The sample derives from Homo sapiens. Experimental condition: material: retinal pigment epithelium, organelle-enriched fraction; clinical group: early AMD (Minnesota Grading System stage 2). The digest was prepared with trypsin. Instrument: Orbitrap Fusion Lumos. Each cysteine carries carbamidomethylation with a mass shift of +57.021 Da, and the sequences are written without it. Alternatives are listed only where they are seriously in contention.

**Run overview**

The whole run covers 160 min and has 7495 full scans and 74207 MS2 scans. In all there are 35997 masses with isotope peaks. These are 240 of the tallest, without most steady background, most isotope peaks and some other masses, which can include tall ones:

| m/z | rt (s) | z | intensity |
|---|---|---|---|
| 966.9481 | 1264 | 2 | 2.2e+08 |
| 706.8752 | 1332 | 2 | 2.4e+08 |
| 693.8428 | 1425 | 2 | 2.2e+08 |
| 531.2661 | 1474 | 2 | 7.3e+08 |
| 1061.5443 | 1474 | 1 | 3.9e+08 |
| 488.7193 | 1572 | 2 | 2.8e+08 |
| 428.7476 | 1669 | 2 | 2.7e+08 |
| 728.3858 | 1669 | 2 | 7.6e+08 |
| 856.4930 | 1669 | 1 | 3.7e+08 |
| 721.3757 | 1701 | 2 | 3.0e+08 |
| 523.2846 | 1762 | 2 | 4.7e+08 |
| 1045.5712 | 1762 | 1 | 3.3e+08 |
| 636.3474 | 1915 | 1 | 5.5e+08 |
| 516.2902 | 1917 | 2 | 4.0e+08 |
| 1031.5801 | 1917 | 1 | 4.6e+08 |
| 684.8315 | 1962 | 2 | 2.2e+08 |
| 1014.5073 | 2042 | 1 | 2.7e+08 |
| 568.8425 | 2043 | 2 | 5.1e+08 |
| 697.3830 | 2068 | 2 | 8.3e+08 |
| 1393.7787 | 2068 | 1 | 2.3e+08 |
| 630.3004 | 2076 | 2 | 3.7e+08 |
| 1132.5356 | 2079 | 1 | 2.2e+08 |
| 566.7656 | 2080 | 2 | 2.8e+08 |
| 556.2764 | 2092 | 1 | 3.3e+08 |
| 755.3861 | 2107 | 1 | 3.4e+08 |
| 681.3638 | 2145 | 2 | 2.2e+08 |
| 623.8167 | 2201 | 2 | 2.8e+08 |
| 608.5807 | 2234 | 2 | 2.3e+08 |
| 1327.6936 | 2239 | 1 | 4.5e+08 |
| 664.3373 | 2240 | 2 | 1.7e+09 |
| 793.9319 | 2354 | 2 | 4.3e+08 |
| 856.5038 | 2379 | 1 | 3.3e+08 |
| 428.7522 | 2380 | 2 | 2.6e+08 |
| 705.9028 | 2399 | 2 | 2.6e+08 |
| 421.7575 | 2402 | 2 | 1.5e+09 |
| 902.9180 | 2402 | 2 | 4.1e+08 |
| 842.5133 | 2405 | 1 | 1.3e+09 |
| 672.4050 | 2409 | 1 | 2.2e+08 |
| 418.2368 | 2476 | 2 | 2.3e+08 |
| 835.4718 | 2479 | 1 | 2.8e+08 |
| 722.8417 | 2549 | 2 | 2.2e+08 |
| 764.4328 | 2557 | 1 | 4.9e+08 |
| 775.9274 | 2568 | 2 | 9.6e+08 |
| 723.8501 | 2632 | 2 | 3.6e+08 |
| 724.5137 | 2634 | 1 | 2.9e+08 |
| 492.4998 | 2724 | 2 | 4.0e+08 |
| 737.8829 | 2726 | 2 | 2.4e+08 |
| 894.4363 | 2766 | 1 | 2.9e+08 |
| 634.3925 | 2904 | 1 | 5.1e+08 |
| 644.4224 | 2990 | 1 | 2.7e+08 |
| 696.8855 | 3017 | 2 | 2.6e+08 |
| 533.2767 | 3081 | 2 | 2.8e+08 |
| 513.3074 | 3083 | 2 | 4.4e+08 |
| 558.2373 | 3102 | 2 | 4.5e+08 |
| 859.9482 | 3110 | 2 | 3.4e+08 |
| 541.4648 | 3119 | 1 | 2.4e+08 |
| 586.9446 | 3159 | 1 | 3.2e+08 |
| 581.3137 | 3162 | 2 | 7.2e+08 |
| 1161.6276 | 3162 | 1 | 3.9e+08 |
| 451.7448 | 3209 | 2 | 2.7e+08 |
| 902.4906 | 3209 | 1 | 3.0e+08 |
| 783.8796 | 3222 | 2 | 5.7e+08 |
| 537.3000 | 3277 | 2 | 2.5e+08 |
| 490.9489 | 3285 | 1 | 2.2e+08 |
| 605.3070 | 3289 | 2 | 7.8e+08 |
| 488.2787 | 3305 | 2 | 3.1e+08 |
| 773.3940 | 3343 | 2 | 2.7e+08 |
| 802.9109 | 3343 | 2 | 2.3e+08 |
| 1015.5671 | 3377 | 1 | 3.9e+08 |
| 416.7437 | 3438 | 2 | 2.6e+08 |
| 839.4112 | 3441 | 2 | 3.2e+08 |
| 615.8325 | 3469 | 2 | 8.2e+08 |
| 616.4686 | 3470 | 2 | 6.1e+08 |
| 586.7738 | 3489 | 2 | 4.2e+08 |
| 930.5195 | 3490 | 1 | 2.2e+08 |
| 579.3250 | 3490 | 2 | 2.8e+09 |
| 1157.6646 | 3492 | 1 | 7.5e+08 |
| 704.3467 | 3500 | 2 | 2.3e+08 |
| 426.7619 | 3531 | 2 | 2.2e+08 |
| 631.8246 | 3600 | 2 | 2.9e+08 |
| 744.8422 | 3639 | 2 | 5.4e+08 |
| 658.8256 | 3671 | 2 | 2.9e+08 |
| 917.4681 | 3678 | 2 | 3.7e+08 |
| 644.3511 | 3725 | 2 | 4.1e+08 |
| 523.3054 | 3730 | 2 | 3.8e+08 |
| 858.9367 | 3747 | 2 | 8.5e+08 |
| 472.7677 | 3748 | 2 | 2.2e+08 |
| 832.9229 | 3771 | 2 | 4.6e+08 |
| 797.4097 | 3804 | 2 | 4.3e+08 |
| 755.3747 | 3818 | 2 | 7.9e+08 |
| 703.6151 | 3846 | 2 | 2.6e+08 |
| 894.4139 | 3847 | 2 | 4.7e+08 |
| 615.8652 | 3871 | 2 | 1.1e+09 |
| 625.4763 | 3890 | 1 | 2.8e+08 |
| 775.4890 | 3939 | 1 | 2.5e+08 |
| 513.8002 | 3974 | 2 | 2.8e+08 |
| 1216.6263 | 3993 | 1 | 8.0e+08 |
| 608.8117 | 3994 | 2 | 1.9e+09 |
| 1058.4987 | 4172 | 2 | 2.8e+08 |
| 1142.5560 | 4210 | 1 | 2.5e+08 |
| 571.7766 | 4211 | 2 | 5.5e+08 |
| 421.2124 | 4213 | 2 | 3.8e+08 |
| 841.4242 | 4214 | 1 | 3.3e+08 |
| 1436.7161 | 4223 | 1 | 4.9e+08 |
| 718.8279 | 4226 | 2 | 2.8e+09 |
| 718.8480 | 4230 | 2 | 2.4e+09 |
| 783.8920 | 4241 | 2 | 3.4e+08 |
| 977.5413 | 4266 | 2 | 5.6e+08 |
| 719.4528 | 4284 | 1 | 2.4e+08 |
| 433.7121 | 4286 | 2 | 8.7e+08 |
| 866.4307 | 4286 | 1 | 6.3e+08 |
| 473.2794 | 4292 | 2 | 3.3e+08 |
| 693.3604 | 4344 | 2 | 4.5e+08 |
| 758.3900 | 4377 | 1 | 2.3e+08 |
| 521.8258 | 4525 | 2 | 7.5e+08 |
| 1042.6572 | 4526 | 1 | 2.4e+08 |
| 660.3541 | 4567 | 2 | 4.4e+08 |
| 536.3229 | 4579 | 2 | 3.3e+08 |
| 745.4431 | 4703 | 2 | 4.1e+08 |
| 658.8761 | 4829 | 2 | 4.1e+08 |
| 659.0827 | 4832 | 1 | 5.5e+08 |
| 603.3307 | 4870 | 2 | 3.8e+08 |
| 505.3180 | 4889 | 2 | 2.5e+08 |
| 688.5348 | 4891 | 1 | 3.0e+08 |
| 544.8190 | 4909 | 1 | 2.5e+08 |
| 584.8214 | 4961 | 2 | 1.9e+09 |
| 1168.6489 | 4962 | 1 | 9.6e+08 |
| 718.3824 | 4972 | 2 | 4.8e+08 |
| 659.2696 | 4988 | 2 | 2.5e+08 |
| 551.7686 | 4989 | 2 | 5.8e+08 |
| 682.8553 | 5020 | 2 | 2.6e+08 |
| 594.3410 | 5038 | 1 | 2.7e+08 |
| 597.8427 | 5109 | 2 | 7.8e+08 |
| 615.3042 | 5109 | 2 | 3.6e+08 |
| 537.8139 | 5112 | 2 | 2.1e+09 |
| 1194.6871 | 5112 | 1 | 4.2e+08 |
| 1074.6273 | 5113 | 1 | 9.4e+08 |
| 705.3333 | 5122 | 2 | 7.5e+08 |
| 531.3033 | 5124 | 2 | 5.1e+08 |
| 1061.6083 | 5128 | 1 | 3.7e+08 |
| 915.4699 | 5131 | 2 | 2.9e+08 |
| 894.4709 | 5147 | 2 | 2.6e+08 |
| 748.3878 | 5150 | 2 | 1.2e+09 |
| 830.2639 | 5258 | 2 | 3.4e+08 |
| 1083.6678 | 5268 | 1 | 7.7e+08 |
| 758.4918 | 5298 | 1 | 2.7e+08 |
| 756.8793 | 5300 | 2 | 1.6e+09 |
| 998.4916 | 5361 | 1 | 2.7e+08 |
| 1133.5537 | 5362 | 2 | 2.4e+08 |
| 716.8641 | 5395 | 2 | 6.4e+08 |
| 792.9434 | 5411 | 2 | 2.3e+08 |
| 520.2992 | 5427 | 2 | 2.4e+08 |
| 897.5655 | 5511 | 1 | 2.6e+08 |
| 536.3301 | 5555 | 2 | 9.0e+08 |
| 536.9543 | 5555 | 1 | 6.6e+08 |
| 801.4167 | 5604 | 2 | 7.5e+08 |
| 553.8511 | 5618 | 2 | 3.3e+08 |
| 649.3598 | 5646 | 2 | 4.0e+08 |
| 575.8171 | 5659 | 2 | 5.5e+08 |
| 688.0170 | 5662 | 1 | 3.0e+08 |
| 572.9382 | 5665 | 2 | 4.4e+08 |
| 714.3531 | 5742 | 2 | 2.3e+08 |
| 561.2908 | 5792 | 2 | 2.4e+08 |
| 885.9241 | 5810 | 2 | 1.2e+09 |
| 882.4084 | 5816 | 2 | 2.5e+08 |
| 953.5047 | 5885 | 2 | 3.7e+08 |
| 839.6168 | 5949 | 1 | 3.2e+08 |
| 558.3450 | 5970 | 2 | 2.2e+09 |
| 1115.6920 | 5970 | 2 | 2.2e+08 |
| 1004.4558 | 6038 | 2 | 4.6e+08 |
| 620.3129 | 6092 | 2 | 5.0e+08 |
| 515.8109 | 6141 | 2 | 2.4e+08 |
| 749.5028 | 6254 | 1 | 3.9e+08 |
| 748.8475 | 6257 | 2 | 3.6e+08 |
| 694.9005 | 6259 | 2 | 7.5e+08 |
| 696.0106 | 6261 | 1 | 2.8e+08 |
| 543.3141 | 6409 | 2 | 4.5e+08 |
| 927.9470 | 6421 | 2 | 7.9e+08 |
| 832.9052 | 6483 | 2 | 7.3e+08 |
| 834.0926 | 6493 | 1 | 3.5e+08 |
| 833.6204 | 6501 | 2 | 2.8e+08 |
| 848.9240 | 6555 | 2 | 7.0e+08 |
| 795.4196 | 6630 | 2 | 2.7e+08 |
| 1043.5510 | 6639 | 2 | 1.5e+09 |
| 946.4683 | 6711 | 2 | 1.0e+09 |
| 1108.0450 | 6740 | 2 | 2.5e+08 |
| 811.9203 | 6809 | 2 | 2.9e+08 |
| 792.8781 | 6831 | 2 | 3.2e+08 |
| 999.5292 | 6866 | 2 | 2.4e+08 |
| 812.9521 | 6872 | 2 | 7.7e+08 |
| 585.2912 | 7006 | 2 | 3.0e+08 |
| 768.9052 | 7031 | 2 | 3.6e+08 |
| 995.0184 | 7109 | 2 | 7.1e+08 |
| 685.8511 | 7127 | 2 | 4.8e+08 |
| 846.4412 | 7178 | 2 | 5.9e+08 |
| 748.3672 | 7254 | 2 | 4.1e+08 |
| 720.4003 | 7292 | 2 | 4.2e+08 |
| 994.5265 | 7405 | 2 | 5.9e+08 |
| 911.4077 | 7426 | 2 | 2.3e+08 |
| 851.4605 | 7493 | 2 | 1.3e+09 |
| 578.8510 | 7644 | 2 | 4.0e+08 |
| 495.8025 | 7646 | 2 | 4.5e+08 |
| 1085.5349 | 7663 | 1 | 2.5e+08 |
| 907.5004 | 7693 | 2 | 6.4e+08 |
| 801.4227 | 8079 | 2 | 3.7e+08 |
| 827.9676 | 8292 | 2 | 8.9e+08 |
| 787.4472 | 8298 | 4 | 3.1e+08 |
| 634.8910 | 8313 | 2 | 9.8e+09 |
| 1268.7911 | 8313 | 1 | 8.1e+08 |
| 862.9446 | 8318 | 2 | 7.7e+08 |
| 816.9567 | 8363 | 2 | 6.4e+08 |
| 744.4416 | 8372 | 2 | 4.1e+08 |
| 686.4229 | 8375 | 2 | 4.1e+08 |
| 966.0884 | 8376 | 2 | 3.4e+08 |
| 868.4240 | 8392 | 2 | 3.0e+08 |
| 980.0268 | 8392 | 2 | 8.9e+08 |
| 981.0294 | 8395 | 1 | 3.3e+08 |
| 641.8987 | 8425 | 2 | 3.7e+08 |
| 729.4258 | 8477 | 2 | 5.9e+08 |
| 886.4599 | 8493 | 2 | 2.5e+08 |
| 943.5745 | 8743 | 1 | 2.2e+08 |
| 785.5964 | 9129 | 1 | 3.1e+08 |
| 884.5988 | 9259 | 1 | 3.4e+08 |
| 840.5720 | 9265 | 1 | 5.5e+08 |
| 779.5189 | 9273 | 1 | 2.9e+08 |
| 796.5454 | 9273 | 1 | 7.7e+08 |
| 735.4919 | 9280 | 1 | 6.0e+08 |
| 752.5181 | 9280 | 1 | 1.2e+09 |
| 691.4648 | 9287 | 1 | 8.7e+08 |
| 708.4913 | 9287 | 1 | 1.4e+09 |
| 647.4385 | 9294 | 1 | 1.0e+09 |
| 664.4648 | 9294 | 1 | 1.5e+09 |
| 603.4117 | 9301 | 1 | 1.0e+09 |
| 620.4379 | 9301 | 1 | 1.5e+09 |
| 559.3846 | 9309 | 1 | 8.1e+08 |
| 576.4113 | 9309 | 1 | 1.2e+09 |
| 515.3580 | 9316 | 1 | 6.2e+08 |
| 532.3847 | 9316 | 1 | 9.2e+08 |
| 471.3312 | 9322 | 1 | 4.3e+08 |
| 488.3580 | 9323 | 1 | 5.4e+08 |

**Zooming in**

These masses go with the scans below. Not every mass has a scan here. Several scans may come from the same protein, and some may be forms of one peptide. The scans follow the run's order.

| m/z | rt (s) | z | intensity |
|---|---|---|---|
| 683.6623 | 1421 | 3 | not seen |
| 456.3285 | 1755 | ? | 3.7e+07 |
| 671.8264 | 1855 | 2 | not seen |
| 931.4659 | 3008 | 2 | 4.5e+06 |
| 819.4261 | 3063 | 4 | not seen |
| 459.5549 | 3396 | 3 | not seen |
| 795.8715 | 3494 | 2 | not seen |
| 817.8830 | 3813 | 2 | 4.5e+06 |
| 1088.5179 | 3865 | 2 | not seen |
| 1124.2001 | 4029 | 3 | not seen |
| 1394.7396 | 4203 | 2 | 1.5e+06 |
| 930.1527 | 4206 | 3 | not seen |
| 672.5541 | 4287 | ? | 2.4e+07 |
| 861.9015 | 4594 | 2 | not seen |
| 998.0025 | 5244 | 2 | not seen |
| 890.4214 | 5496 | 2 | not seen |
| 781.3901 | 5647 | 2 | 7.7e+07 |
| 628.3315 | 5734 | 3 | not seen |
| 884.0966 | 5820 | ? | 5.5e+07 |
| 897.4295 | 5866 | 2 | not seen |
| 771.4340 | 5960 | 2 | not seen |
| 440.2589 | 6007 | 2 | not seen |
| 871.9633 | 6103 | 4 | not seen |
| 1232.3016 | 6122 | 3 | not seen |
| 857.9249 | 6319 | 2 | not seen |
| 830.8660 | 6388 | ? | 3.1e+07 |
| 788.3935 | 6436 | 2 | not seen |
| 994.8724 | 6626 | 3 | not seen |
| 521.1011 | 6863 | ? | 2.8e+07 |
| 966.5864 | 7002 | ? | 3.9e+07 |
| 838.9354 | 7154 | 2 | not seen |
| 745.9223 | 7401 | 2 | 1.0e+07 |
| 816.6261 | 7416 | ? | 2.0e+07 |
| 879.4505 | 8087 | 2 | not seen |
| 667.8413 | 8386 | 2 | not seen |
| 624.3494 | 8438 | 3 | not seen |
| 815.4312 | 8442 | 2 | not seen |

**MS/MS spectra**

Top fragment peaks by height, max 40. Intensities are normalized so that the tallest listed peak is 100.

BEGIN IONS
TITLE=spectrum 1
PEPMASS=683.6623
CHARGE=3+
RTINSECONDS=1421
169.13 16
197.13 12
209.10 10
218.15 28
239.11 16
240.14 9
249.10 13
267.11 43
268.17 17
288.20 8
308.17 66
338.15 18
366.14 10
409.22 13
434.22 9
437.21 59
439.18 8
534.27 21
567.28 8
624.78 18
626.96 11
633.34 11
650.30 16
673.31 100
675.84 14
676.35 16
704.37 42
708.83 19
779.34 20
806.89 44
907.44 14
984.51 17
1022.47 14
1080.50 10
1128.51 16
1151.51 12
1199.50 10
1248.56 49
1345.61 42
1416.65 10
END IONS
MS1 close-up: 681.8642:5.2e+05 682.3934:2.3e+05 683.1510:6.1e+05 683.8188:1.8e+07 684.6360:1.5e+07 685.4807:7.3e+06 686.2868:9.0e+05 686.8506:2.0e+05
Leading candidate: VAHEPVAPPEDKESESEAK (0.99)
Assigned peaks:
y2	218.15
y4	434.22
y6	650.30
y7	779.34
y8	907.44
y9	1022.47
y10	1151.51
y11	1248.56
y11(2+)	624.78
y12	1345.61
y12(2+)	673.31
y13	1416.65
y13(2+)	708.83
y15(2+)	806.89
y17(3+)	626.96
b3	308.17
b4	437.21
b5	534.27
b6	633.34
b7	704.37
y4-NH3(2+)	209.10
a4	409.22
PV-CO internal	169.13
PV internal	197.13
HE-CO internal	239.11
HE-H2O internal	249.10
HE internal	267.11
PVA internal	268.17
AHE internal	338.15
PPED internal	439.18
PPEDK internal	567.28

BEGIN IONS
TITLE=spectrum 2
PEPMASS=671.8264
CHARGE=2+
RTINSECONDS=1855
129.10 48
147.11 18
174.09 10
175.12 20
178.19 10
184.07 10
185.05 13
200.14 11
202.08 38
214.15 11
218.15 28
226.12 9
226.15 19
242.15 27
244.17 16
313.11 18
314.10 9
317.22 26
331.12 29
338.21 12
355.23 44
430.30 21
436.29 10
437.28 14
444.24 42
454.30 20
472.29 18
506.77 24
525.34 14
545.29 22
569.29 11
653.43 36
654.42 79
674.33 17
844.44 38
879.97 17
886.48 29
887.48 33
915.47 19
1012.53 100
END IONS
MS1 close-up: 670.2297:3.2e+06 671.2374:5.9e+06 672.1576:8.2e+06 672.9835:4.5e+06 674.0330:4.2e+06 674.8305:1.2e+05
Leading candidate: NSEPAGLETPEAK (0.99)
Assigned peaks:
y1	147.11
y2	218.15
y4	444.24
y5	545.29
y6	674.33
y8	844.44
y9	915.47
y10	1012.53
y10(2+)	506.77
b2	202.08
b3	331.12
y1-H2O	129.10
y2-H2O	200.14
b2-H2O	184.07
b2-NH3	185.05
b3-H2O	313.11
b3-NH3	314.10
a2	174.09
PAG internal	226.12
AGL internal	242.15
PAGLET internal	569.29

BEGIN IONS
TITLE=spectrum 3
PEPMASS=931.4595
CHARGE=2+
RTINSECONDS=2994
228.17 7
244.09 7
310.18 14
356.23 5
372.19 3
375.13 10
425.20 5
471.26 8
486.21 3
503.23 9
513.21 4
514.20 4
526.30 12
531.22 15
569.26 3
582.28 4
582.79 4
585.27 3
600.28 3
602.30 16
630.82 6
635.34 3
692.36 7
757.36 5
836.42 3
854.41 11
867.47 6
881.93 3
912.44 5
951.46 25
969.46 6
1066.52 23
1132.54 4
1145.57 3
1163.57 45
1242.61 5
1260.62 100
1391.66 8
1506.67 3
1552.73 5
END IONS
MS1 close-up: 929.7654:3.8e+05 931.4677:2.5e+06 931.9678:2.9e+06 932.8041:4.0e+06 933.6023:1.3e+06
Leading candidate: VKQDMPPPGGYGPIDYK (0.99)
Assigned peaks:
y2	310.18
y3	425.20
y5	635.34
y6	692.36
y8	912.44
y9	969.46
y10	1066.52
y11	1163.57
y11(2+)	582.28
y12	1260.62
y12(2+)	630.82
y13	1391.66
y14	1506.67
y16(2+)	881.93
b2	228.17
b3	356.23
b4	471.26
b5	602.30
b15	1552.73
y9-H2O	951.46
y11-H2O	1145.57
y12-H2O	1242.61
b5-NH3	585.27
QD internal	244.09
KQD internal	372.19
QDM internal	375.13
KQDM internal	503.23

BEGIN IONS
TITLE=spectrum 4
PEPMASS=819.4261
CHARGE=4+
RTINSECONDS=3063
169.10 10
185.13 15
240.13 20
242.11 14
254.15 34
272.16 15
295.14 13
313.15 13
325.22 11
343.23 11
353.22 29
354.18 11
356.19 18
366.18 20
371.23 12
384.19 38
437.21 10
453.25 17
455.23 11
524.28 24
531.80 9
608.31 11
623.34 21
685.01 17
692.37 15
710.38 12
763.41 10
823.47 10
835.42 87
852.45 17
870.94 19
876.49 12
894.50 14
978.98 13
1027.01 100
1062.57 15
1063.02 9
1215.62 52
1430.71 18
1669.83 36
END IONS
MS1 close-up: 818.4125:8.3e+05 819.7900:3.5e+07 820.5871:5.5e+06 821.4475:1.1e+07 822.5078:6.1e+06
Leading candidate: LASVPAGGAVAVSAAPGSAAPAAGSAPAAAEEKKDEK (0.90)
Assigned peaks:
y11	1215.62
y11(2+)	608.31
y14	1430.71
y17	1669.83
y17(2+)	835.42
y18(2+)	870.94
y22(2+)	1027.01
y22(3+)	685.01
b2	185.13
b3	272.16
b4	371.23
b10	823.47
b11	894.50
b3-H2O	254.15
b4-H2O	353.22
b11-H2O	876.49
a4	343.23
PA internal	169.10
AAP internal	240.13
PGS internal	242.11
APGS internal	313.15
PAGGA internal	354.18
PGSAA internal	384.19
PAGGAV internal	453.25
PAAGSA internal	455.23

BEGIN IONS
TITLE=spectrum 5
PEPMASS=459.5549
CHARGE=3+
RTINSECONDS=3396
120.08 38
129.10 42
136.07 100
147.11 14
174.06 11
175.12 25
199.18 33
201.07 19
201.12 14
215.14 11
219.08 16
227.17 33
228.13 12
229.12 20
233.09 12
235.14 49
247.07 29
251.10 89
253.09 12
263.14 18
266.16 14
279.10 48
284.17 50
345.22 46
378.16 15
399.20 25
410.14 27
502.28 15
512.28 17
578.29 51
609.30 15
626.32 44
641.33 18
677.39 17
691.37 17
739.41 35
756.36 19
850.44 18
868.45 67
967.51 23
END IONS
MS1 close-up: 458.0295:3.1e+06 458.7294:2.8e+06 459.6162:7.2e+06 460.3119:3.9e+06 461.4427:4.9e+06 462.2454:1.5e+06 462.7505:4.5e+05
Leading candidate: MDYVEINIDHK (0.99)
Assigned peaks:
y1	147.11
y2	284.17
y3	399.20
y4	512.28
y5	626.32
y6	739.41
y7	868.45
y8	967.51
b2	247.07
b3	410.14
y1-H2O	129.10
y2-H2O	266.16
y5-NH3	609.30
y7-H2O	850.44
a2	219.08
VE-CO internal	201.12
IN internal	228.13
VE internal	229.12
YV-CO internal	235.14
DY-CO internal	251.10
DH internal	253.09
YV internal	263.14
DY internal	279.10
DYV internal	378.16
imm. Y	136.07

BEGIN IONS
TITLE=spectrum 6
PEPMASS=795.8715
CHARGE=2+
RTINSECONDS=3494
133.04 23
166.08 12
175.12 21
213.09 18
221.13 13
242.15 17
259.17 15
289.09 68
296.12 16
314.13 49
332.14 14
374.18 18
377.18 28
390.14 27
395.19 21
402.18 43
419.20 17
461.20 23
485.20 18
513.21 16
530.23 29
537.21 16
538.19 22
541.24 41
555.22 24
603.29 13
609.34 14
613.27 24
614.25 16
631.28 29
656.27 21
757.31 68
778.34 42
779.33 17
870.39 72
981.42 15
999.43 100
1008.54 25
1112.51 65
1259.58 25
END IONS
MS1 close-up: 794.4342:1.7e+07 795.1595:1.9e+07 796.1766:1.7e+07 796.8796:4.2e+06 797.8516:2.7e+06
Leading candidate: ETTFLEITDNHDR (0.99)
Assigned peaks:
y1	175.12
y4	541.24
y5	656.27
y6	757.31
y7	870.39
y8	999.43
y9	1112.51
y10	1259.58
b3	332.14
y8-H2O	981.42
b2-H2O	213.09
b3-H2O	314.13
b4-H2O	461.20

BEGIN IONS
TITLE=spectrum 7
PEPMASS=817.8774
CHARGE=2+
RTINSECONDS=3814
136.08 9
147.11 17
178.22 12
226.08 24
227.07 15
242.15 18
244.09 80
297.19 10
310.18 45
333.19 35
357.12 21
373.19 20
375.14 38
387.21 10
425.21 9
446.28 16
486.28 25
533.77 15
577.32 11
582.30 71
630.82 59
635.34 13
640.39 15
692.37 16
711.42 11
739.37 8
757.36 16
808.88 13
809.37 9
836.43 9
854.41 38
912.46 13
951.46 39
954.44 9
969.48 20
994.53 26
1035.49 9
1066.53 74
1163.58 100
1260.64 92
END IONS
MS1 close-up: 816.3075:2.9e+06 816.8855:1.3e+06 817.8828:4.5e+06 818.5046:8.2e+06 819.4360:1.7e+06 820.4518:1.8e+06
Against scan 3, this peptide measures about 227.16 Da lighter. The peaks in common include scan 3's y6, y8, y9, y10, y11, y11(2+), y12 and y12(2+). Shifted by that mass: scan 3's b4 to 244.09 (b2 here), b5 to 375.14 (b3 here).
Leading candidate: QDMPPPGGYGPIDYK (0.99)
Assigned peaks:
y1	147.11
y2	310.18
y3	425.21
y5	635.34
y6	692.37
y8	912.46
y9	969.48
y10	1066.53
y10(2+)	533.77
y11	1163.58
y11(2+)	582.30
y12	1260.64
y12(2+)	630.82
b2	244.09
b3	375.14
y9-H2O	951.46
b2-H2O	226.08
b2-NH3	227.07
b3-H2O	357.12
parent-H2O(2+)	808.88
parent-NH3(2+)	809.37
imm. Y	136.08

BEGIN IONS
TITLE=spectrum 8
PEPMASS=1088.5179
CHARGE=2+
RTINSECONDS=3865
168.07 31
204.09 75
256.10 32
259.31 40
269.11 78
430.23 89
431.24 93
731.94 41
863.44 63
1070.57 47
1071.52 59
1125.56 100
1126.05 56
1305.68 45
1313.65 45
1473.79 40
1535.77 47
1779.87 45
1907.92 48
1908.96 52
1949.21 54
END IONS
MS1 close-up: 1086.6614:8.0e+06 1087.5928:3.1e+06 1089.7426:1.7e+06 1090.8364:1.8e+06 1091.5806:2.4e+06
Leading candidate: HMKEDTESLEIFQNEVAR (0.90)
Assigned peaks:
y7	863.44
y11	1305.68
y13	1535.77
y15	1779.87
y16	1907.92
b2	269.11

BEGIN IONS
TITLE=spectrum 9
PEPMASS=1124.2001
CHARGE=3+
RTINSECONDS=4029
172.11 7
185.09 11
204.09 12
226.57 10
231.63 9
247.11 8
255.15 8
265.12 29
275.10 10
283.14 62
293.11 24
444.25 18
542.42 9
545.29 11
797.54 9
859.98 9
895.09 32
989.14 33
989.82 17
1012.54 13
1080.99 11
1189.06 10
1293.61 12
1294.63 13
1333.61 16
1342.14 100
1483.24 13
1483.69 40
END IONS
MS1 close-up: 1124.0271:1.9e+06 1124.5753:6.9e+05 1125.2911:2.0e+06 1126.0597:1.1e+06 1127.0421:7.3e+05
Leading candidate: EYIPGQPPLSQSSDSSPTRN(deam)SEPAGLETPEAK (0.45)
Assigned peaks:
y4	444.25
y5	545.29
y10	1012.54
y25(2+)	1293.61
y26(2+)	1342.14
y29(3+)	989.14
b2	293.11
b2-H2O	275.10
a2	265.12
SP internal	185.09
PGQ internal	283.14

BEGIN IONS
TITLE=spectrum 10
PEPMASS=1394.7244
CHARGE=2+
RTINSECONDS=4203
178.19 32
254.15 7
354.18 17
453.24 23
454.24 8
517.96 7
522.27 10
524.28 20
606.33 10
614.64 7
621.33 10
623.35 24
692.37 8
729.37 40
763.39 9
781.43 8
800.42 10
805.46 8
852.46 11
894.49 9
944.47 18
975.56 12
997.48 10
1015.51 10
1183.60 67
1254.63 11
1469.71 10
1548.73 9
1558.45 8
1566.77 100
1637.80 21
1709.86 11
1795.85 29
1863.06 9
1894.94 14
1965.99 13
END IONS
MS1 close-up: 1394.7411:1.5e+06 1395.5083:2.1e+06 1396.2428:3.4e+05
Leading candidate: LASVPAGGAVAVSAAPGSAAPAAGSAPAAAE(me)EK (0.20); or LASVPAGGAVAVSAAPGSAAPAAGSAPAAAEE(me)K (0.20)
Localization is not certain.
Assigned peaks (first sequence):
y7	729.37
y8	800.42
y10	944.47
y11	1015.51
y13	1183.60
y14	1254.63
y17	1469.71
y18	1566.77
y19	1637.80
y21	1795.85
y22	1894.94
y23	1965.99
b11	894.49
y11-H2O	997.48
b3-H2O	254.15
b10-H2O	805.46
b12-H2O	975.56
PAGGA internal	354.18
PAGGAV internal	453.24

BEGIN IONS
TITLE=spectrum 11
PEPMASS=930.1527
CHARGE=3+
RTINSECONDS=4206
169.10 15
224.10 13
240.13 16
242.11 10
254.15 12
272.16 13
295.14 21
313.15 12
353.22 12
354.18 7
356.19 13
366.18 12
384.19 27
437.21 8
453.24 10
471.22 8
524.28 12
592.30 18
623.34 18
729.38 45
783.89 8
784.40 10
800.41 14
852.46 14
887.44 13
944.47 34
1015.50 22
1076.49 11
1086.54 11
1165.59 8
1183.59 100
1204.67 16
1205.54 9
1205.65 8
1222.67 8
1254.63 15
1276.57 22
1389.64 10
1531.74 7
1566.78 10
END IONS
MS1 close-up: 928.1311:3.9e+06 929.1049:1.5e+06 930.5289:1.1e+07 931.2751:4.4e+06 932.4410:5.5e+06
Leading candidate: LASVPAGGAVAVSAAPGSAAPAAGSAPAAAE(me)EK (0.20); or LASVPAGGAVAVSAAPGSAAPAAGSAPAAAEE(me)K (0.20)
Localization is not certain.
Assigned peaks (first sequence):
y7	729.38
y8	800.41
y9	887.44
y10	944.47
y11	1015.50
y12	1086.54
y13	1183.59
y13(2+)	592.30
y14	1254.63
y18	1566.78
y18(2+)	783.89
b3	272.16
b15	1222.67
y13-H2O	1165.59
b3-H2O	254.15
b4-H2O	353.22
b15-H2O	1204.67
PA internal	169.10
PGS-H2O internal	224.10
AAP internal	240.13
PGS internal	242.11
APGS internal	313.15
PAGGA internal	354.18
PGSAA internal	384.19
PAGGAV internal	453.24
y18(2+)+i	784.40

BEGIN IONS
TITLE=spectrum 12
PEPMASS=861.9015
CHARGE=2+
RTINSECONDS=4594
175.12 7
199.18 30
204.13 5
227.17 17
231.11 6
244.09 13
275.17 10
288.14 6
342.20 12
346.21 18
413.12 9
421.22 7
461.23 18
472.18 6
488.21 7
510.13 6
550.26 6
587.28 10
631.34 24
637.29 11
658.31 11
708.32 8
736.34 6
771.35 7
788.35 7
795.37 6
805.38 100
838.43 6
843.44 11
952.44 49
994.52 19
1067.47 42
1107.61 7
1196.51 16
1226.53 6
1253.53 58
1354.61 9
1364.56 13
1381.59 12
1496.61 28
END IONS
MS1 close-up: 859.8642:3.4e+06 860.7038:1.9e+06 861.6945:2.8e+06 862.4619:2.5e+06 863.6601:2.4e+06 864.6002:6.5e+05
Leading candidate: ILDQGEDFPASE(me)MTR (0.55); or ILDQGEDFPASEMTR(me) (0.10)
Localization is not certain.
Assigned peaks (first sequence):
y1	175.12
y4	550.26
y5	637.29
y6	708.32
y7	805.38
y8	952.44
y9	1067.47
y10	1196.51
y11	1253.53
y12	1381.59
y13	1496.61
b2	227.17
b3	342.20
b7	771.35
y7-NH3	788.35
y12-NH3	1364.56
a2	199.18
DQ internal	244.09

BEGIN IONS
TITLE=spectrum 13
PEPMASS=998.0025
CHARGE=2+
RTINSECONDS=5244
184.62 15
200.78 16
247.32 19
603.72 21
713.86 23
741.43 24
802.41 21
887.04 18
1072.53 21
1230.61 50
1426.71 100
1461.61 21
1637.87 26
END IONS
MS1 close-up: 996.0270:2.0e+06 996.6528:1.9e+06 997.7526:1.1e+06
Leading candidate: AESAPLPVSADDTPE(me)VLNR (0.25); or AESAPLPVSADDTPEVLNR(me) (0.10)
Localization is not certain.
Assigned peaks (first sequence):
y6	741.43
y9	1072.53
y11	1230.61
y13	1426.71
y13(2+)	713.86

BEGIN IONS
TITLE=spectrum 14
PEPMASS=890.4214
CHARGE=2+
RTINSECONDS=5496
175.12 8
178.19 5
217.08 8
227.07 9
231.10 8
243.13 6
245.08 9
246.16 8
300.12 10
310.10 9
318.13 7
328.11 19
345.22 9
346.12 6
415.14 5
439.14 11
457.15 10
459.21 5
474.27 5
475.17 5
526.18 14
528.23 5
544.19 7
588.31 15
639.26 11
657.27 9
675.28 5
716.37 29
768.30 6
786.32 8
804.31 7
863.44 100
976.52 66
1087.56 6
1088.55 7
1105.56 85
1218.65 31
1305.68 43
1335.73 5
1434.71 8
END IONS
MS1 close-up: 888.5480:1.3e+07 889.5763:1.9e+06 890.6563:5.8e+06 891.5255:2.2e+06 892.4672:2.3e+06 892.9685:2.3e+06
Leading candidate: EDTESLEIFQNEVAR (0.99)
Assigned peaks:
y1	175.12
y2	246.16
y3	345.22
y4	474.27
y5	588.31
y6	716.37
y7	863.44
y8	976.52
y9	1105.56
y10	1218.65
y11	1305.68
y12	1434.71
b2	245.08
b3	346.12
b4	475.17
b6	675.28
y9-H2O	1087.56
b2-H2O	227.07
b3-H2O	328.11
b4-H2O	457.15
b5-H2O	544.19
b6-H2O	657.27
b7-H2O	786.32
a2	217.08
a3	318.13
TE internal	231.10
LE internal	243.13

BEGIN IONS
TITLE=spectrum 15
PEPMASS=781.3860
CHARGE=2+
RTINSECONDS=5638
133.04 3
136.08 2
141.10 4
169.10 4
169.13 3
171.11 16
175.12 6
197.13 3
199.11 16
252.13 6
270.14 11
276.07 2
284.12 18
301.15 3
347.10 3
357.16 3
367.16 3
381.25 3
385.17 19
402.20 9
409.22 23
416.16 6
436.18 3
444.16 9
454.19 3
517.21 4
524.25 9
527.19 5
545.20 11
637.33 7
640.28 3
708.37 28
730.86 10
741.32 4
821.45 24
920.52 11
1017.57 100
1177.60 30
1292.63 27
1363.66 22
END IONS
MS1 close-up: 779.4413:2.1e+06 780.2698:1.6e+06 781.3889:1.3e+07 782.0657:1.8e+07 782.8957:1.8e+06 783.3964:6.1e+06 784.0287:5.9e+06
Leading candidate: TPADCPVIAIDSFR (0.99)
Assigned peaks:
y1	175.12
y3	409.22
y4	524.25
y5	637.33
y6	708.37
y7	821.45
y8	920.52
y9	1017.57
y10	1177.60
y11	1292.63
y12	1363.66
y13(2+)	730.86
b2	199.11
b3	270.14
b4	385.17
b5	545.20
b7	741.32
b3-H2O	252.13
b4-H2O	367.16
b5-H2O	527.19
a2	171.11
a5	517.21
PA-CO internal	141.10
PA internal	169.10
PV-CO internal	169.13
PV internal	197.13
DC internal	276.07
PAD internal	284.12
ADC internal	347.10
CPV internal	357.16
PVIA internal	381.25
PADC internal	444.16
PADCPV internal	640.28
imm. C(cam)	133.04

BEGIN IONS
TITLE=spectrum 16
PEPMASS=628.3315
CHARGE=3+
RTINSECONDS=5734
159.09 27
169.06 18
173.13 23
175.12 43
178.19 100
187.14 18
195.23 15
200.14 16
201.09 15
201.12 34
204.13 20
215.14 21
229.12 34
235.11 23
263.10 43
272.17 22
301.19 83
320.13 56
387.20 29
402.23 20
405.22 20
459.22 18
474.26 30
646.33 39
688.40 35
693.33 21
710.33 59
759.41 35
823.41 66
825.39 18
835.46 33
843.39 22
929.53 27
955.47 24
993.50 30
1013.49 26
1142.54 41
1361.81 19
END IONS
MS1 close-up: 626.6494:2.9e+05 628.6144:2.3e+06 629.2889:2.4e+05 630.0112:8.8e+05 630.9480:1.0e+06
Leading candidate: VEIMHTHSLFTLLGER (0.90)
Assigned peaks:
y1	175.12
y4	474.26
y6	688.40
y7	835.46
b2	229.12
b6-H2O	693.33
b8-H2O(2+)	459.22
a2	201.12

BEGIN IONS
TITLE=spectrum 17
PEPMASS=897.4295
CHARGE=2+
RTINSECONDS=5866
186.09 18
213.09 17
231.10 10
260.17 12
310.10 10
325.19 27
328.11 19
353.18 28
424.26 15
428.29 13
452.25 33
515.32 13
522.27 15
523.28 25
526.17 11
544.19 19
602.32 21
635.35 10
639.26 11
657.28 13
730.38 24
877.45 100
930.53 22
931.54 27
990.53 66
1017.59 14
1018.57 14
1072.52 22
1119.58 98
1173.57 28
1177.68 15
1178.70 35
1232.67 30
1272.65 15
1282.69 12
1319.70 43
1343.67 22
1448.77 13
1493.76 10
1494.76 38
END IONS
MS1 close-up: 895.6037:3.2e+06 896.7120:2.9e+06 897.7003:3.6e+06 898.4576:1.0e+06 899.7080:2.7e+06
Relative to scan 14, the neutral mass is about 14.02 Da heavier. Moved by the same mass: scan 14's y2 to 260.17, y5 to 602.32, y6 to 730.38, y7 to 877.45, y8 to 990.53.
Leading candidate: EDTESLEIFQNEVAR(me) (0.70); or EDTESLEIFQNE(me)VAR (0.10)
Localization is not certain.
Assigned peaks (first sequence):
y2	260.17
y5	602.32
y6	730.38
y7	877.45
y8	990.53
y9	1119.58
y10	1232.67
y11	1319.70
b3-H2O	328.11
b5-H2O	544.19
b6-H2O	657.28
TE-H2O internal	213.09
TE internal	231.10

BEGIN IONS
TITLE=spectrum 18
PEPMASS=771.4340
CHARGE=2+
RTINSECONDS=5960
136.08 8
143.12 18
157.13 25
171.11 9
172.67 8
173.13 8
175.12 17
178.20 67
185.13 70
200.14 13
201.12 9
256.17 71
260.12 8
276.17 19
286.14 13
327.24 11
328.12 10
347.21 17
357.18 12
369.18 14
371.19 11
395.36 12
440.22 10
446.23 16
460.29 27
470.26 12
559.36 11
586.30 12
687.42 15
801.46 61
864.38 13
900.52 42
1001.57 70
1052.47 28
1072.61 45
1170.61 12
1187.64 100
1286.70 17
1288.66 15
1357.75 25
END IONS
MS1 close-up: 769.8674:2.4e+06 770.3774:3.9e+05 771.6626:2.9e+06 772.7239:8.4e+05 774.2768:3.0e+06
Leading candidate: LAAVDATVNQVLASR(me) (0.55)
Assigned peaks:
y2	276.17
y3	347.21
y4	460.29
y6	687.42
y7	801.46
y8	900.52
y9	1001.57
y10	1072.61
y11	1187.64
y12	1286.70
y13	1357.75
b2	185.13
b3	256.17
b5	470.26
y11-NH3	1170.61
a2	157.13
AV-CO internal	143.12
AV internal	171.11
TV-CO internal	173.13
TV internal	201.12
AVD internal	286.14
AAVD internal	357.18

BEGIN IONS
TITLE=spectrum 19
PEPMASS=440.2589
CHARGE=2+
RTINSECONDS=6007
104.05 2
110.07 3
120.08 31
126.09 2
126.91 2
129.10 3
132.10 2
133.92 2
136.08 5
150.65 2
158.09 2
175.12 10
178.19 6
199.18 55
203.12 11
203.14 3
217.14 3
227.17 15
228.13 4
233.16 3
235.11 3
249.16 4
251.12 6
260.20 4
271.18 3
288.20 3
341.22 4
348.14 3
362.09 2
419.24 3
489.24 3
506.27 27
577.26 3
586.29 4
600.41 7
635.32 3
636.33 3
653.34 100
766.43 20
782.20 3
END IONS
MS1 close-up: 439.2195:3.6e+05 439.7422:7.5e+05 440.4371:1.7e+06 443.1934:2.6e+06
Leading candidate: LLFSMLR (0.99)
Assigned peaks:
y1	175.12
y2	288.20
y3	419.24
y4	506.27
y5	653.34
y6	766.43
b2	227.17
y1-NH3	158.09
y2-NH3	271.18
a2	199.18
FS internal	235.11
imm. M	104.05
imm. F	120.08

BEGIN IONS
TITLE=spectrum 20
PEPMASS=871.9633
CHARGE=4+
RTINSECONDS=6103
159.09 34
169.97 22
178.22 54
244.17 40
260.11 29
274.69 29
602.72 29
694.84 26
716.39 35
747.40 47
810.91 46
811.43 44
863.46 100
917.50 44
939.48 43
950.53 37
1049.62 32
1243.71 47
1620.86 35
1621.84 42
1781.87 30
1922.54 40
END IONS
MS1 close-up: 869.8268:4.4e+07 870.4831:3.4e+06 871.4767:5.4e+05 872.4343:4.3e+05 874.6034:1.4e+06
Leading candidate: KPPPGSLAVTTVGATTAGSGLPTGSTSNIFAATGATPK picked at isotope +1 (0.60)
Assigned peaks:
y2	244.17
y8	716.39
y9	863.46
y17(2+)	810.91
y20(2+)	939.48
b11	1049.62
b36(2+)	1620.86

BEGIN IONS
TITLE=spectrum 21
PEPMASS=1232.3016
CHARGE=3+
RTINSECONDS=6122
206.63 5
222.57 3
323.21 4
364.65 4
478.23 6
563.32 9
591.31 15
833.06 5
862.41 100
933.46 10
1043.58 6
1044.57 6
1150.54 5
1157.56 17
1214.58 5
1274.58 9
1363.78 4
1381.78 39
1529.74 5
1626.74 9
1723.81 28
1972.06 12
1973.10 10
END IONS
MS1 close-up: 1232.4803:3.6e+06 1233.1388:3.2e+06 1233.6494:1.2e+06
Leading candidate: KPPGTPPPSALPLGAPPPDALPPGPTPEDSPSLETGSR (0.60)
Assigned peaks:
y9	933.46
y12	1274.58
y16	1626.74
y17	1723.81
y17(2+)	862.41
y23(2+)	1157.56
b3	323.21
b11	1043.58
b15	1381.78
b21	1972.06
b15-H2O	1363.78
PPPDA internal	478.23
PPPSAL internal	563.32
PPPDAL internal	591.31

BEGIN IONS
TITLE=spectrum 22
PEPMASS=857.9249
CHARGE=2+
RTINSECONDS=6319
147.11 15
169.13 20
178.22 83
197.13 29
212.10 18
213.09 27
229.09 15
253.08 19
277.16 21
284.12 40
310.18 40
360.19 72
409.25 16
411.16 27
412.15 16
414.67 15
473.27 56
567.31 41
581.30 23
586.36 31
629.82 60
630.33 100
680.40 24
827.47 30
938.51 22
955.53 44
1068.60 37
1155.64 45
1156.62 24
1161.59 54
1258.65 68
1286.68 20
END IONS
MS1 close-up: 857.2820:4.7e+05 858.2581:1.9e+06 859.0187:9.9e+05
Leading candidate: EAGGNMSIQFLGTVYK (0.99)
Assigned peaks:
y1	147.11
y2	310.18
y3	409.25
y5	567.31
y6	680.40
y7	827.47
y8	955.53
y9	1068.60
y10	1155.64
y11	1286.68
y8-NH3	938.51
b5-H2O	411.16
b5-NH3	412.15
GGN internal	229.09

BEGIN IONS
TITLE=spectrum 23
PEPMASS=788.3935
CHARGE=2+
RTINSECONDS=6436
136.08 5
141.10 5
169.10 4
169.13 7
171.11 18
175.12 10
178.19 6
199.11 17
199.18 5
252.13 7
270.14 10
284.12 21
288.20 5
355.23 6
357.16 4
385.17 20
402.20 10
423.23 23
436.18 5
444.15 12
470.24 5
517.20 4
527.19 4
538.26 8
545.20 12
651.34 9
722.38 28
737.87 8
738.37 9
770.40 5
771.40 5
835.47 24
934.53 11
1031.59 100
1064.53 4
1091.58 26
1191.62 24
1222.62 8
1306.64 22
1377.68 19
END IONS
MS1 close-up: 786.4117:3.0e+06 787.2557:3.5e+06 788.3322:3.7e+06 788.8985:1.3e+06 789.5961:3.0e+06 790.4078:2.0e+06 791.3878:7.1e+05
Leading candidate: TPADCPVIAIDSFR(me) (0.30); or TPADCPVIAID(me)SFR (0.20)
Localization is not certain.
Assigned peaks (first sequence):
y3	423.23
y4	538.26
y5	651.34
y6	722.38
y7	835.47
y8	934.53
y9	1031.59
y10	1191.62
y11	1306.64
y12	1377.68
y13(2+)	737.87
b2	199.11
b3	270.14
b4	385.17
b5	545.20
b3-H2O	252.13
b5-H2O	527.19
a2	171.11
a5	517.20
PA-CO internal	141.10
PA internal	169.10
PAD internal	284.12
CPV internal	357.16
PADC internal	444.15
CPVI internal	470.24

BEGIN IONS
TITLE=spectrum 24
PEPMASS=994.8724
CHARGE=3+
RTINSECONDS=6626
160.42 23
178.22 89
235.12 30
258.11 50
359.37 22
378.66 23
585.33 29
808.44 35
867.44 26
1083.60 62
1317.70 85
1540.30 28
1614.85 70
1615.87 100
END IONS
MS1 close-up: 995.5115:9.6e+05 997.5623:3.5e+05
Leading candidate: QEINSPTSTVVVIPSIPHPSLNHGFLAK (0.60)
Assigned peaks:
y10	1083.60
y12	1317.70
y15	1614.85
b2	258.11
PTSTVV internal	585.33

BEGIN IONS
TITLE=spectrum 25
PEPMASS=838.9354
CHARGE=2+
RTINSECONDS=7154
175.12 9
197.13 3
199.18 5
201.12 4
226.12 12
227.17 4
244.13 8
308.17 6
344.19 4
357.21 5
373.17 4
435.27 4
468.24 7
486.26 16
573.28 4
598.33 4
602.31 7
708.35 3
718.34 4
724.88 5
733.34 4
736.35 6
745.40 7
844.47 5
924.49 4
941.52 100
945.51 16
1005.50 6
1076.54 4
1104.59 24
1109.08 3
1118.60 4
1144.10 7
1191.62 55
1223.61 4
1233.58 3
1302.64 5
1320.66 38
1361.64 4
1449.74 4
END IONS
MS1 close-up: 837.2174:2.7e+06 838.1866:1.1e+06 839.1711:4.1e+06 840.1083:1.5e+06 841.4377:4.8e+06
Leading candidate: LDKESYPVFYLFR (0.99)
Assigned peaks:
y1	175.12
y3	435.27
y4	598.33
y5	745.40
y6	844.47
y7	941.52
y8	1104.59
y9	1191.62
y10	1320.66
y11(2+)	724.88
b3	357.21
b4	486.26
b5	573.28
b6	736.35
y7-NH3	924.49
y10-H2O	1302.64
b4-H2O	468.24
b6-H2O	718.34
a2	201.12
a6	708.35
PV internal	197.13
DK internal	244.13
PVF internal	344.19
DKE internal	373.17

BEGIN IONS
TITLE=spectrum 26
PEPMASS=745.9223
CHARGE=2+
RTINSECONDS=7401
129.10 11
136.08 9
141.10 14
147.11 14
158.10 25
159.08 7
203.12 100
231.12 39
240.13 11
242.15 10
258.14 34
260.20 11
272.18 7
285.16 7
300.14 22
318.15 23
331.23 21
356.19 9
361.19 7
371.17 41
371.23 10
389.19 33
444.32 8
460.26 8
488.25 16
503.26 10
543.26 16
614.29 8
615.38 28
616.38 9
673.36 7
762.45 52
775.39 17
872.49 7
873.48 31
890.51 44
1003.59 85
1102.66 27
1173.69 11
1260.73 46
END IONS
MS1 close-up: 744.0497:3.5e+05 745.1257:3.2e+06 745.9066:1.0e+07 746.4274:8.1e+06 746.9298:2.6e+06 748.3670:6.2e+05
Leading candidate: MVSAVLQFGNIALK (0.99)
Assigned peaks:
y1	147.11
y2	260.20
y3	331.23
y4	444.32
y6	615.38
y7	762.45
y8	890.51
y9	1003.59
y10	1102.66
y11	1173.69
y12	1260.73
b2	231.12
b3	318.15
b4	389.19
b5	488.25
y1-H2O	129.10
y8-NH3	873.48
b3-H2O	300.14
b4-H2O	371.17
a2	203.12
a4	361.19
a5	460.26
SA internal	159.08
VSA-H2O internal	240.13
LQ internal	242.15
VSA internal	258.14
GNIA internal	356.19
SAVL internal	371.23

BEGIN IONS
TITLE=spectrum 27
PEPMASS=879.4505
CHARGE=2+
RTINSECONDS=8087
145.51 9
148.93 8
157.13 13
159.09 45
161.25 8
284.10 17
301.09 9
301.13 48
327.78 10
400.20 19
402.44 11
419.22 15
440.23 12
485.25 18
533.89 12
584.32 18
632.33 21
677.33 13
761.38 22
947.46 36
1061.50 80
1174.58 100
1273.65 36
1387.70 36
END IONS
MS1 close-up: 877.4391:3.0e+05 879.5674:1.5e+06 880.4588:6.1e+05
Leading candidate: AIWNVINWENVTE(me)R (0.65); or AIWNVINWENVTER(me) (0.20)
Localization is not certain.
Assigned peaks (first sequence):
y3	419.22
y5	632.33
y6	761.38
y7	947.46
y8	1061.50
y9	1174.58
y10	1273.65
y11	1387.70
b4	485.25
b5	584.32
a2	157.13
WN internal	301.13
WNV internal	400.20
imm. W	159.09

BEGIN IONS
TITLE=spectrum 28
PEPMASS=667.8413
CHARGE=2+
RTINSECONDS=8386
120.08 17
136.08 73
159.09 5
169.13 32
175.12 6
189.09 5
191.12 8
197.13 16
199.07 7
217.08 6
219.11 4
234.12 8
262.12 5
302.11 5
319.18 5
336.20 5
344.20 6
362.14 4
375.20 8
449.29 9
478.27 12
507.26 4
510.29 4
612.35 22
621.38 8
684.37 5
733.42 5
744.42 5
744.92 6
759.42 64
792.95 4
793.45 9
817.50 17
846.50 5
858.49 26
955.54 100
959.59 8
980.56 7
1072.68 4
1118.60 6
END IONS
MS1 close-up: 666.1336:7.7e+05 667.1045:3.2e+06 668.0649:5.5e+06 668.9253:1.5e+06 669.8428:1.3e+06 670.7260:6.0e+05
Leading candidate: ESYPVFYLFR(me) (0.60)
Assigned peaks:
y2	336.20
y3	449.29
y4	612.35
y5	759.42
y6	858.49
y7	955.54
y7(2+)	478.27
y8	1118.60
b2	217.08
y2-NH3	319.18
b2-H2O	199.07
b3-H2O	362.14
a2	189.09
PV-CO internal	169.13
PV internal	197.13
PVF internal	344.20
YPVF internal	507.26
imm. F	120.08
imm. Y	136.08

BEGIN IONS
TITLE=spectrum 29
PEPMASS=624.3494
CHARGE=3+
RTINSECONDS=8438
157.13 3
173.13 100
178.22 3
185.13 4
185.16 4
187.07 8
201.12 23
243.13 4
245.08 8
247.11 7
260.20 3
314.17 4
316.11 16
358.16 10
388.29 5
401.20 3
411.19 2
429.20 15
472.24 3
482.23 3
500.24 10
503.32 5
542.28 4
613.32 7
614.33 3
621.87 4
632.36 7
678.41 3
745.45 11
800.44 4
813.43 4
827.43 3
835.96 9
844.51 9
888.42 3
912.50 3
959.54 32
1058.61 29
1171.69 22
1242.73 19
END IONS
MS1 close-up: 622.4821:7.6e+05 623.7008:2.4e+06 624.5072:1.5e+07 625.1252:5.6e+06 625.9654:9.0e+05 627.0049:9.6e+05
Leading candidate: SLADELALVDVLEDKLK (0.99)
Assigned peaks:
y2	260.20
y3	388.29
y4	503.32
y5	632.36
y6	745.45
y7	844.51
y8	959.54
y9	1058.61
y10	1171.69
y11	1242.73
y11(2+)	621.87
y12(2+)	678.41
y14(2+)	800.44
y15(2+)	835.96
b2	201.12
b8	813.43
b9	912.50
a2	173.13
LA-CO internal	157.13
LA internal	185.13
AD internal	187.07
EL internal	243.13
DE internal	245.08
ELA internal	314.17
ADE internal	316.11
DEL internal	358.16
LADE internal	429.20

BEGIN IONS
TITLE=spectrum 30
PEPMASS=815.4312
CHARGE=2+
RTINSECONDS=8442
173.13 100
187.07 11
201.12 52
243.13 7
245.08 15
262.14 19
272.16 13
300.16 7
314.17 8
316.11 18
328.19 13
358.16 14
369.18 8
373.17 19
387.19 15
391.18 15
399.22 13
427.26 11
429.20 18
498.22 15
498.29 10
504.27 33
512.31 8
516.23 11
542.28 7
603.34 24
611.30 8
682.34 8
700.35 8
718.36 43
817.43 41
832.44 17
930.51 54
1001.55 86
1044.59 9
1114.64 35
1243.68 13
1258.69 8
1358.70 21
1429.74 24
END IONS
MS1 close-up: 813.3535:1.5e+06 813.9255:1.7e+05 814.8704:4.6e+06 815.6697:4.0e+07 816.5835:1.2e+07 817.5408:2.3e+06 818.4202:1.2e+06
Compared with scan 29, this peptide measures about 241.18 Da lighter. Shared peaks include that scan's b2. Shifted by that mass: scan 29's y4 to 262.14 (y2 here), y5 to 391.18 (y3 here), y6 to 504.27 (y4 here), y7 to 603.34 (y5 here), y8 to 718.36 (y6 here).
Leading candidate: SLADELALVDVLEDK (0.99)
Assigned peaks:
y2	262.14
y3	391.18
y4	504.27
y5	603.34
y6	718.36
y7	817.43
y8	930.51
y9	1001.55
y10	1114.64
y11	1243.68
y12	1358.70
y13	1429.74
b2	201.12
b3	272.16
b4	387.19
b5	516.23
b7	700.35
y3-H2O	373.17
b4-H2O	369.18
b5-H2O	498.22
b6-H2O	611.30
b7-H2O	682.34
a2	173.13
AD internal	187.07
EL internal	243.13
DE internal	245.08
LAD internal	300.16
ELA internal	314.17
ADE internal	316.11
LVD internal	328.19
DEL internal	358.16
ALVD internal	399.22
ELAL internal	427.26
LADE internal	429.20

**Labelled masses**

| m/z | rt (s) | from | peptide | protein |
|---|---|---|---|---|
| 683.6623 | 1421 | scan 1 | VAHEPVAPPEDKESESEAK | CDS2 |
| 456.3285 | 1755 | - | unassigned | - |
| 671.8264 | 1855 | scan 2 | NSEPAGLETPEAK | EPRS1 |
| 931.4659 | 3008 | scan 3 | VKQDMPPPGGYGPIDYK | NDUFA13 |
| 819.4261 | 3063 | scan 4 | LASVPAGGAVAVSAAPGSAAPAAGSAPAAAEEKKDEK | RPLP2 |
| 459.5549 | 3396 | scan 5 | MDYVEINIDHK | HDLBP |
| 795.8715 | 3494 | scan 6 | ETTFLEITDNHDR | KCTD4 |
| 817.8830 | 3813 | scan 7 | QDMPPPGGYGPIDYK | NDUFA13 |
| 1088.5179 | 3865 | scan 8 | HMKEDTESLEIFQNEVAR | ERP44 |
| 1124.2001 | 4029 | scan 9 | EYIPGQPPLSQSSDSSPTRN(deam)SEPAGLETPEAK (only a guess) | EPRS1, if the peptide is right |
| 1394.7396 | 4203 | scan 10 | LASVPAGGAVAVSAAPGSAAPAAGSAPAAAE(me)EK (only a guess) | RPLP2, if the peptide is right |
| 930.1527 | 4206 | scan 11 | LASVPAGGAVAVSAAPGSAAPAAGSAPAAAE(me)EK (only a guess) | RPLP2, if the peptide is right |
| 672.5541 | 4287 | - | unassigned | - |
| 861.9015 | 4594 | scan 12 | ILDQGEDFPASE(me)MTR (uncertain) | ERP29, if the peptide is right |
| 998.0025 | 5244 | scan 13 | AESAPLPVSADDTPE(me)VLNR (only a guess) | CDS2, if the peptide is right |
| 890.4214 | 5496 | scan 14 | EDTESLEIFQNEVAR | ERP44 |
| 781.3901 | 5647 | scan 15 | TPADCPVIAIDSFR | ERP44 |
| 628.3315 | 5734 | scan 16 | VEIMHTHSLFTLLGER | NBEA |
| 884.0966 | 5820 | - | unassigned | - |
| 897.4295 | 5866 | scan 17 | EDTESLEIFQNEVAR(me) (site uncertain) | ERP44 |
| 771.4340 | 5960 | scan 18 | LAAVDATVNQVLASR(me) (uncertain) | PDIA6, if the peptide is right |
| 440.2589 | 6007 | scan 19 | LLFSMLR | NBEA |
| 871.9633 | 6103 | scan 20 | KPPPGSLAVTTVGATTAGSGLPTGSTSNIFAATGATPK picked at isotope +1 (uncertain) | NBEA, if the peptide is right |
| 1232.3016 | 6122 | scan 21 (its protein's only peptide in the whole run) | KPPGTPPPSALPLGAPPPDALPPGPTPEDSPSLETGSR (uncertain) | GORASP1, if the peptide is right (rests on one peptide) |
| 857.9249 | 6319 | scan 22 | EAGGNMSIQFLGTVYK | PCCA |
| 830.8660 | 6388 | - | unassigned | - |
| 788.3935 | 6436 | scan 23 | TPADCPVIAIDSFR(me) (only a guess) | ERP44, if the peptide is right |
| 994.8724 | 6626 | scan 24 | QEINSPTSTVVVIPSIPHPSLNHGFLAK (uncertain) | NBEA, if the peptide is right |
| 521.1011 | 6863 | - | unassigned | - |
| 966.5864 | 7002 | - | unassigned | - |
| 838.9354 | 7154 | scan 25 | LDKESYPVFYLFR | ERP29 |
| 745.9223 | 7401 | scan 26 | MVSAVLQFGNIALK | MYH14 |
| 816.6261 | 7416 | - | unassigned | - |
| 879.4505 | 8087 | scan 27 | AIWNVINWENVTE(me)R (site uncertain) | SOD2 |
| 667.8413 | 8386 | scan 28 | ESYPVFYLFR(me) (uncertain) | ERP29, if the peptide is right |
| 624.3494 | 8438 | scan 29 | SLADELALVDVLEDKLK | LDHB |
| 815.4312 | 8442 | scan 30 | SLADELALVDVLEDK | LDHB |

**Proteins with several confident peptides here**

- Scans 3 and 7: 2 peptides of NADH dehydrogenase [ubiquinone] 1 alpha subcomplex subunit 13 (NDUFA13, Q9P0J0). These scans cover residues 6-22 of its 144 residues.
- Scans 8, 14, 15 and 17: 3 peptides of Endoplasmic reticulum resident protein 44 (ERP44, Q9BS26). These scans cover residues 268-285 and 314-327 of its 406 residues. Scan 23 may belong here too.
- Scans 16 and 19: 2 peptides of Neurobeachin (NBEA, Q8NFP9). These scans cover residues 197-203 and 782-797 of its 2946 residues. Scans 20 and 24 may belong here too.
- Scans 29 and 30: 2 peptides of L-lactate dehydrogenase B chain (LDHB, P07195). These scans cover residues 44-60 of its 334 residues.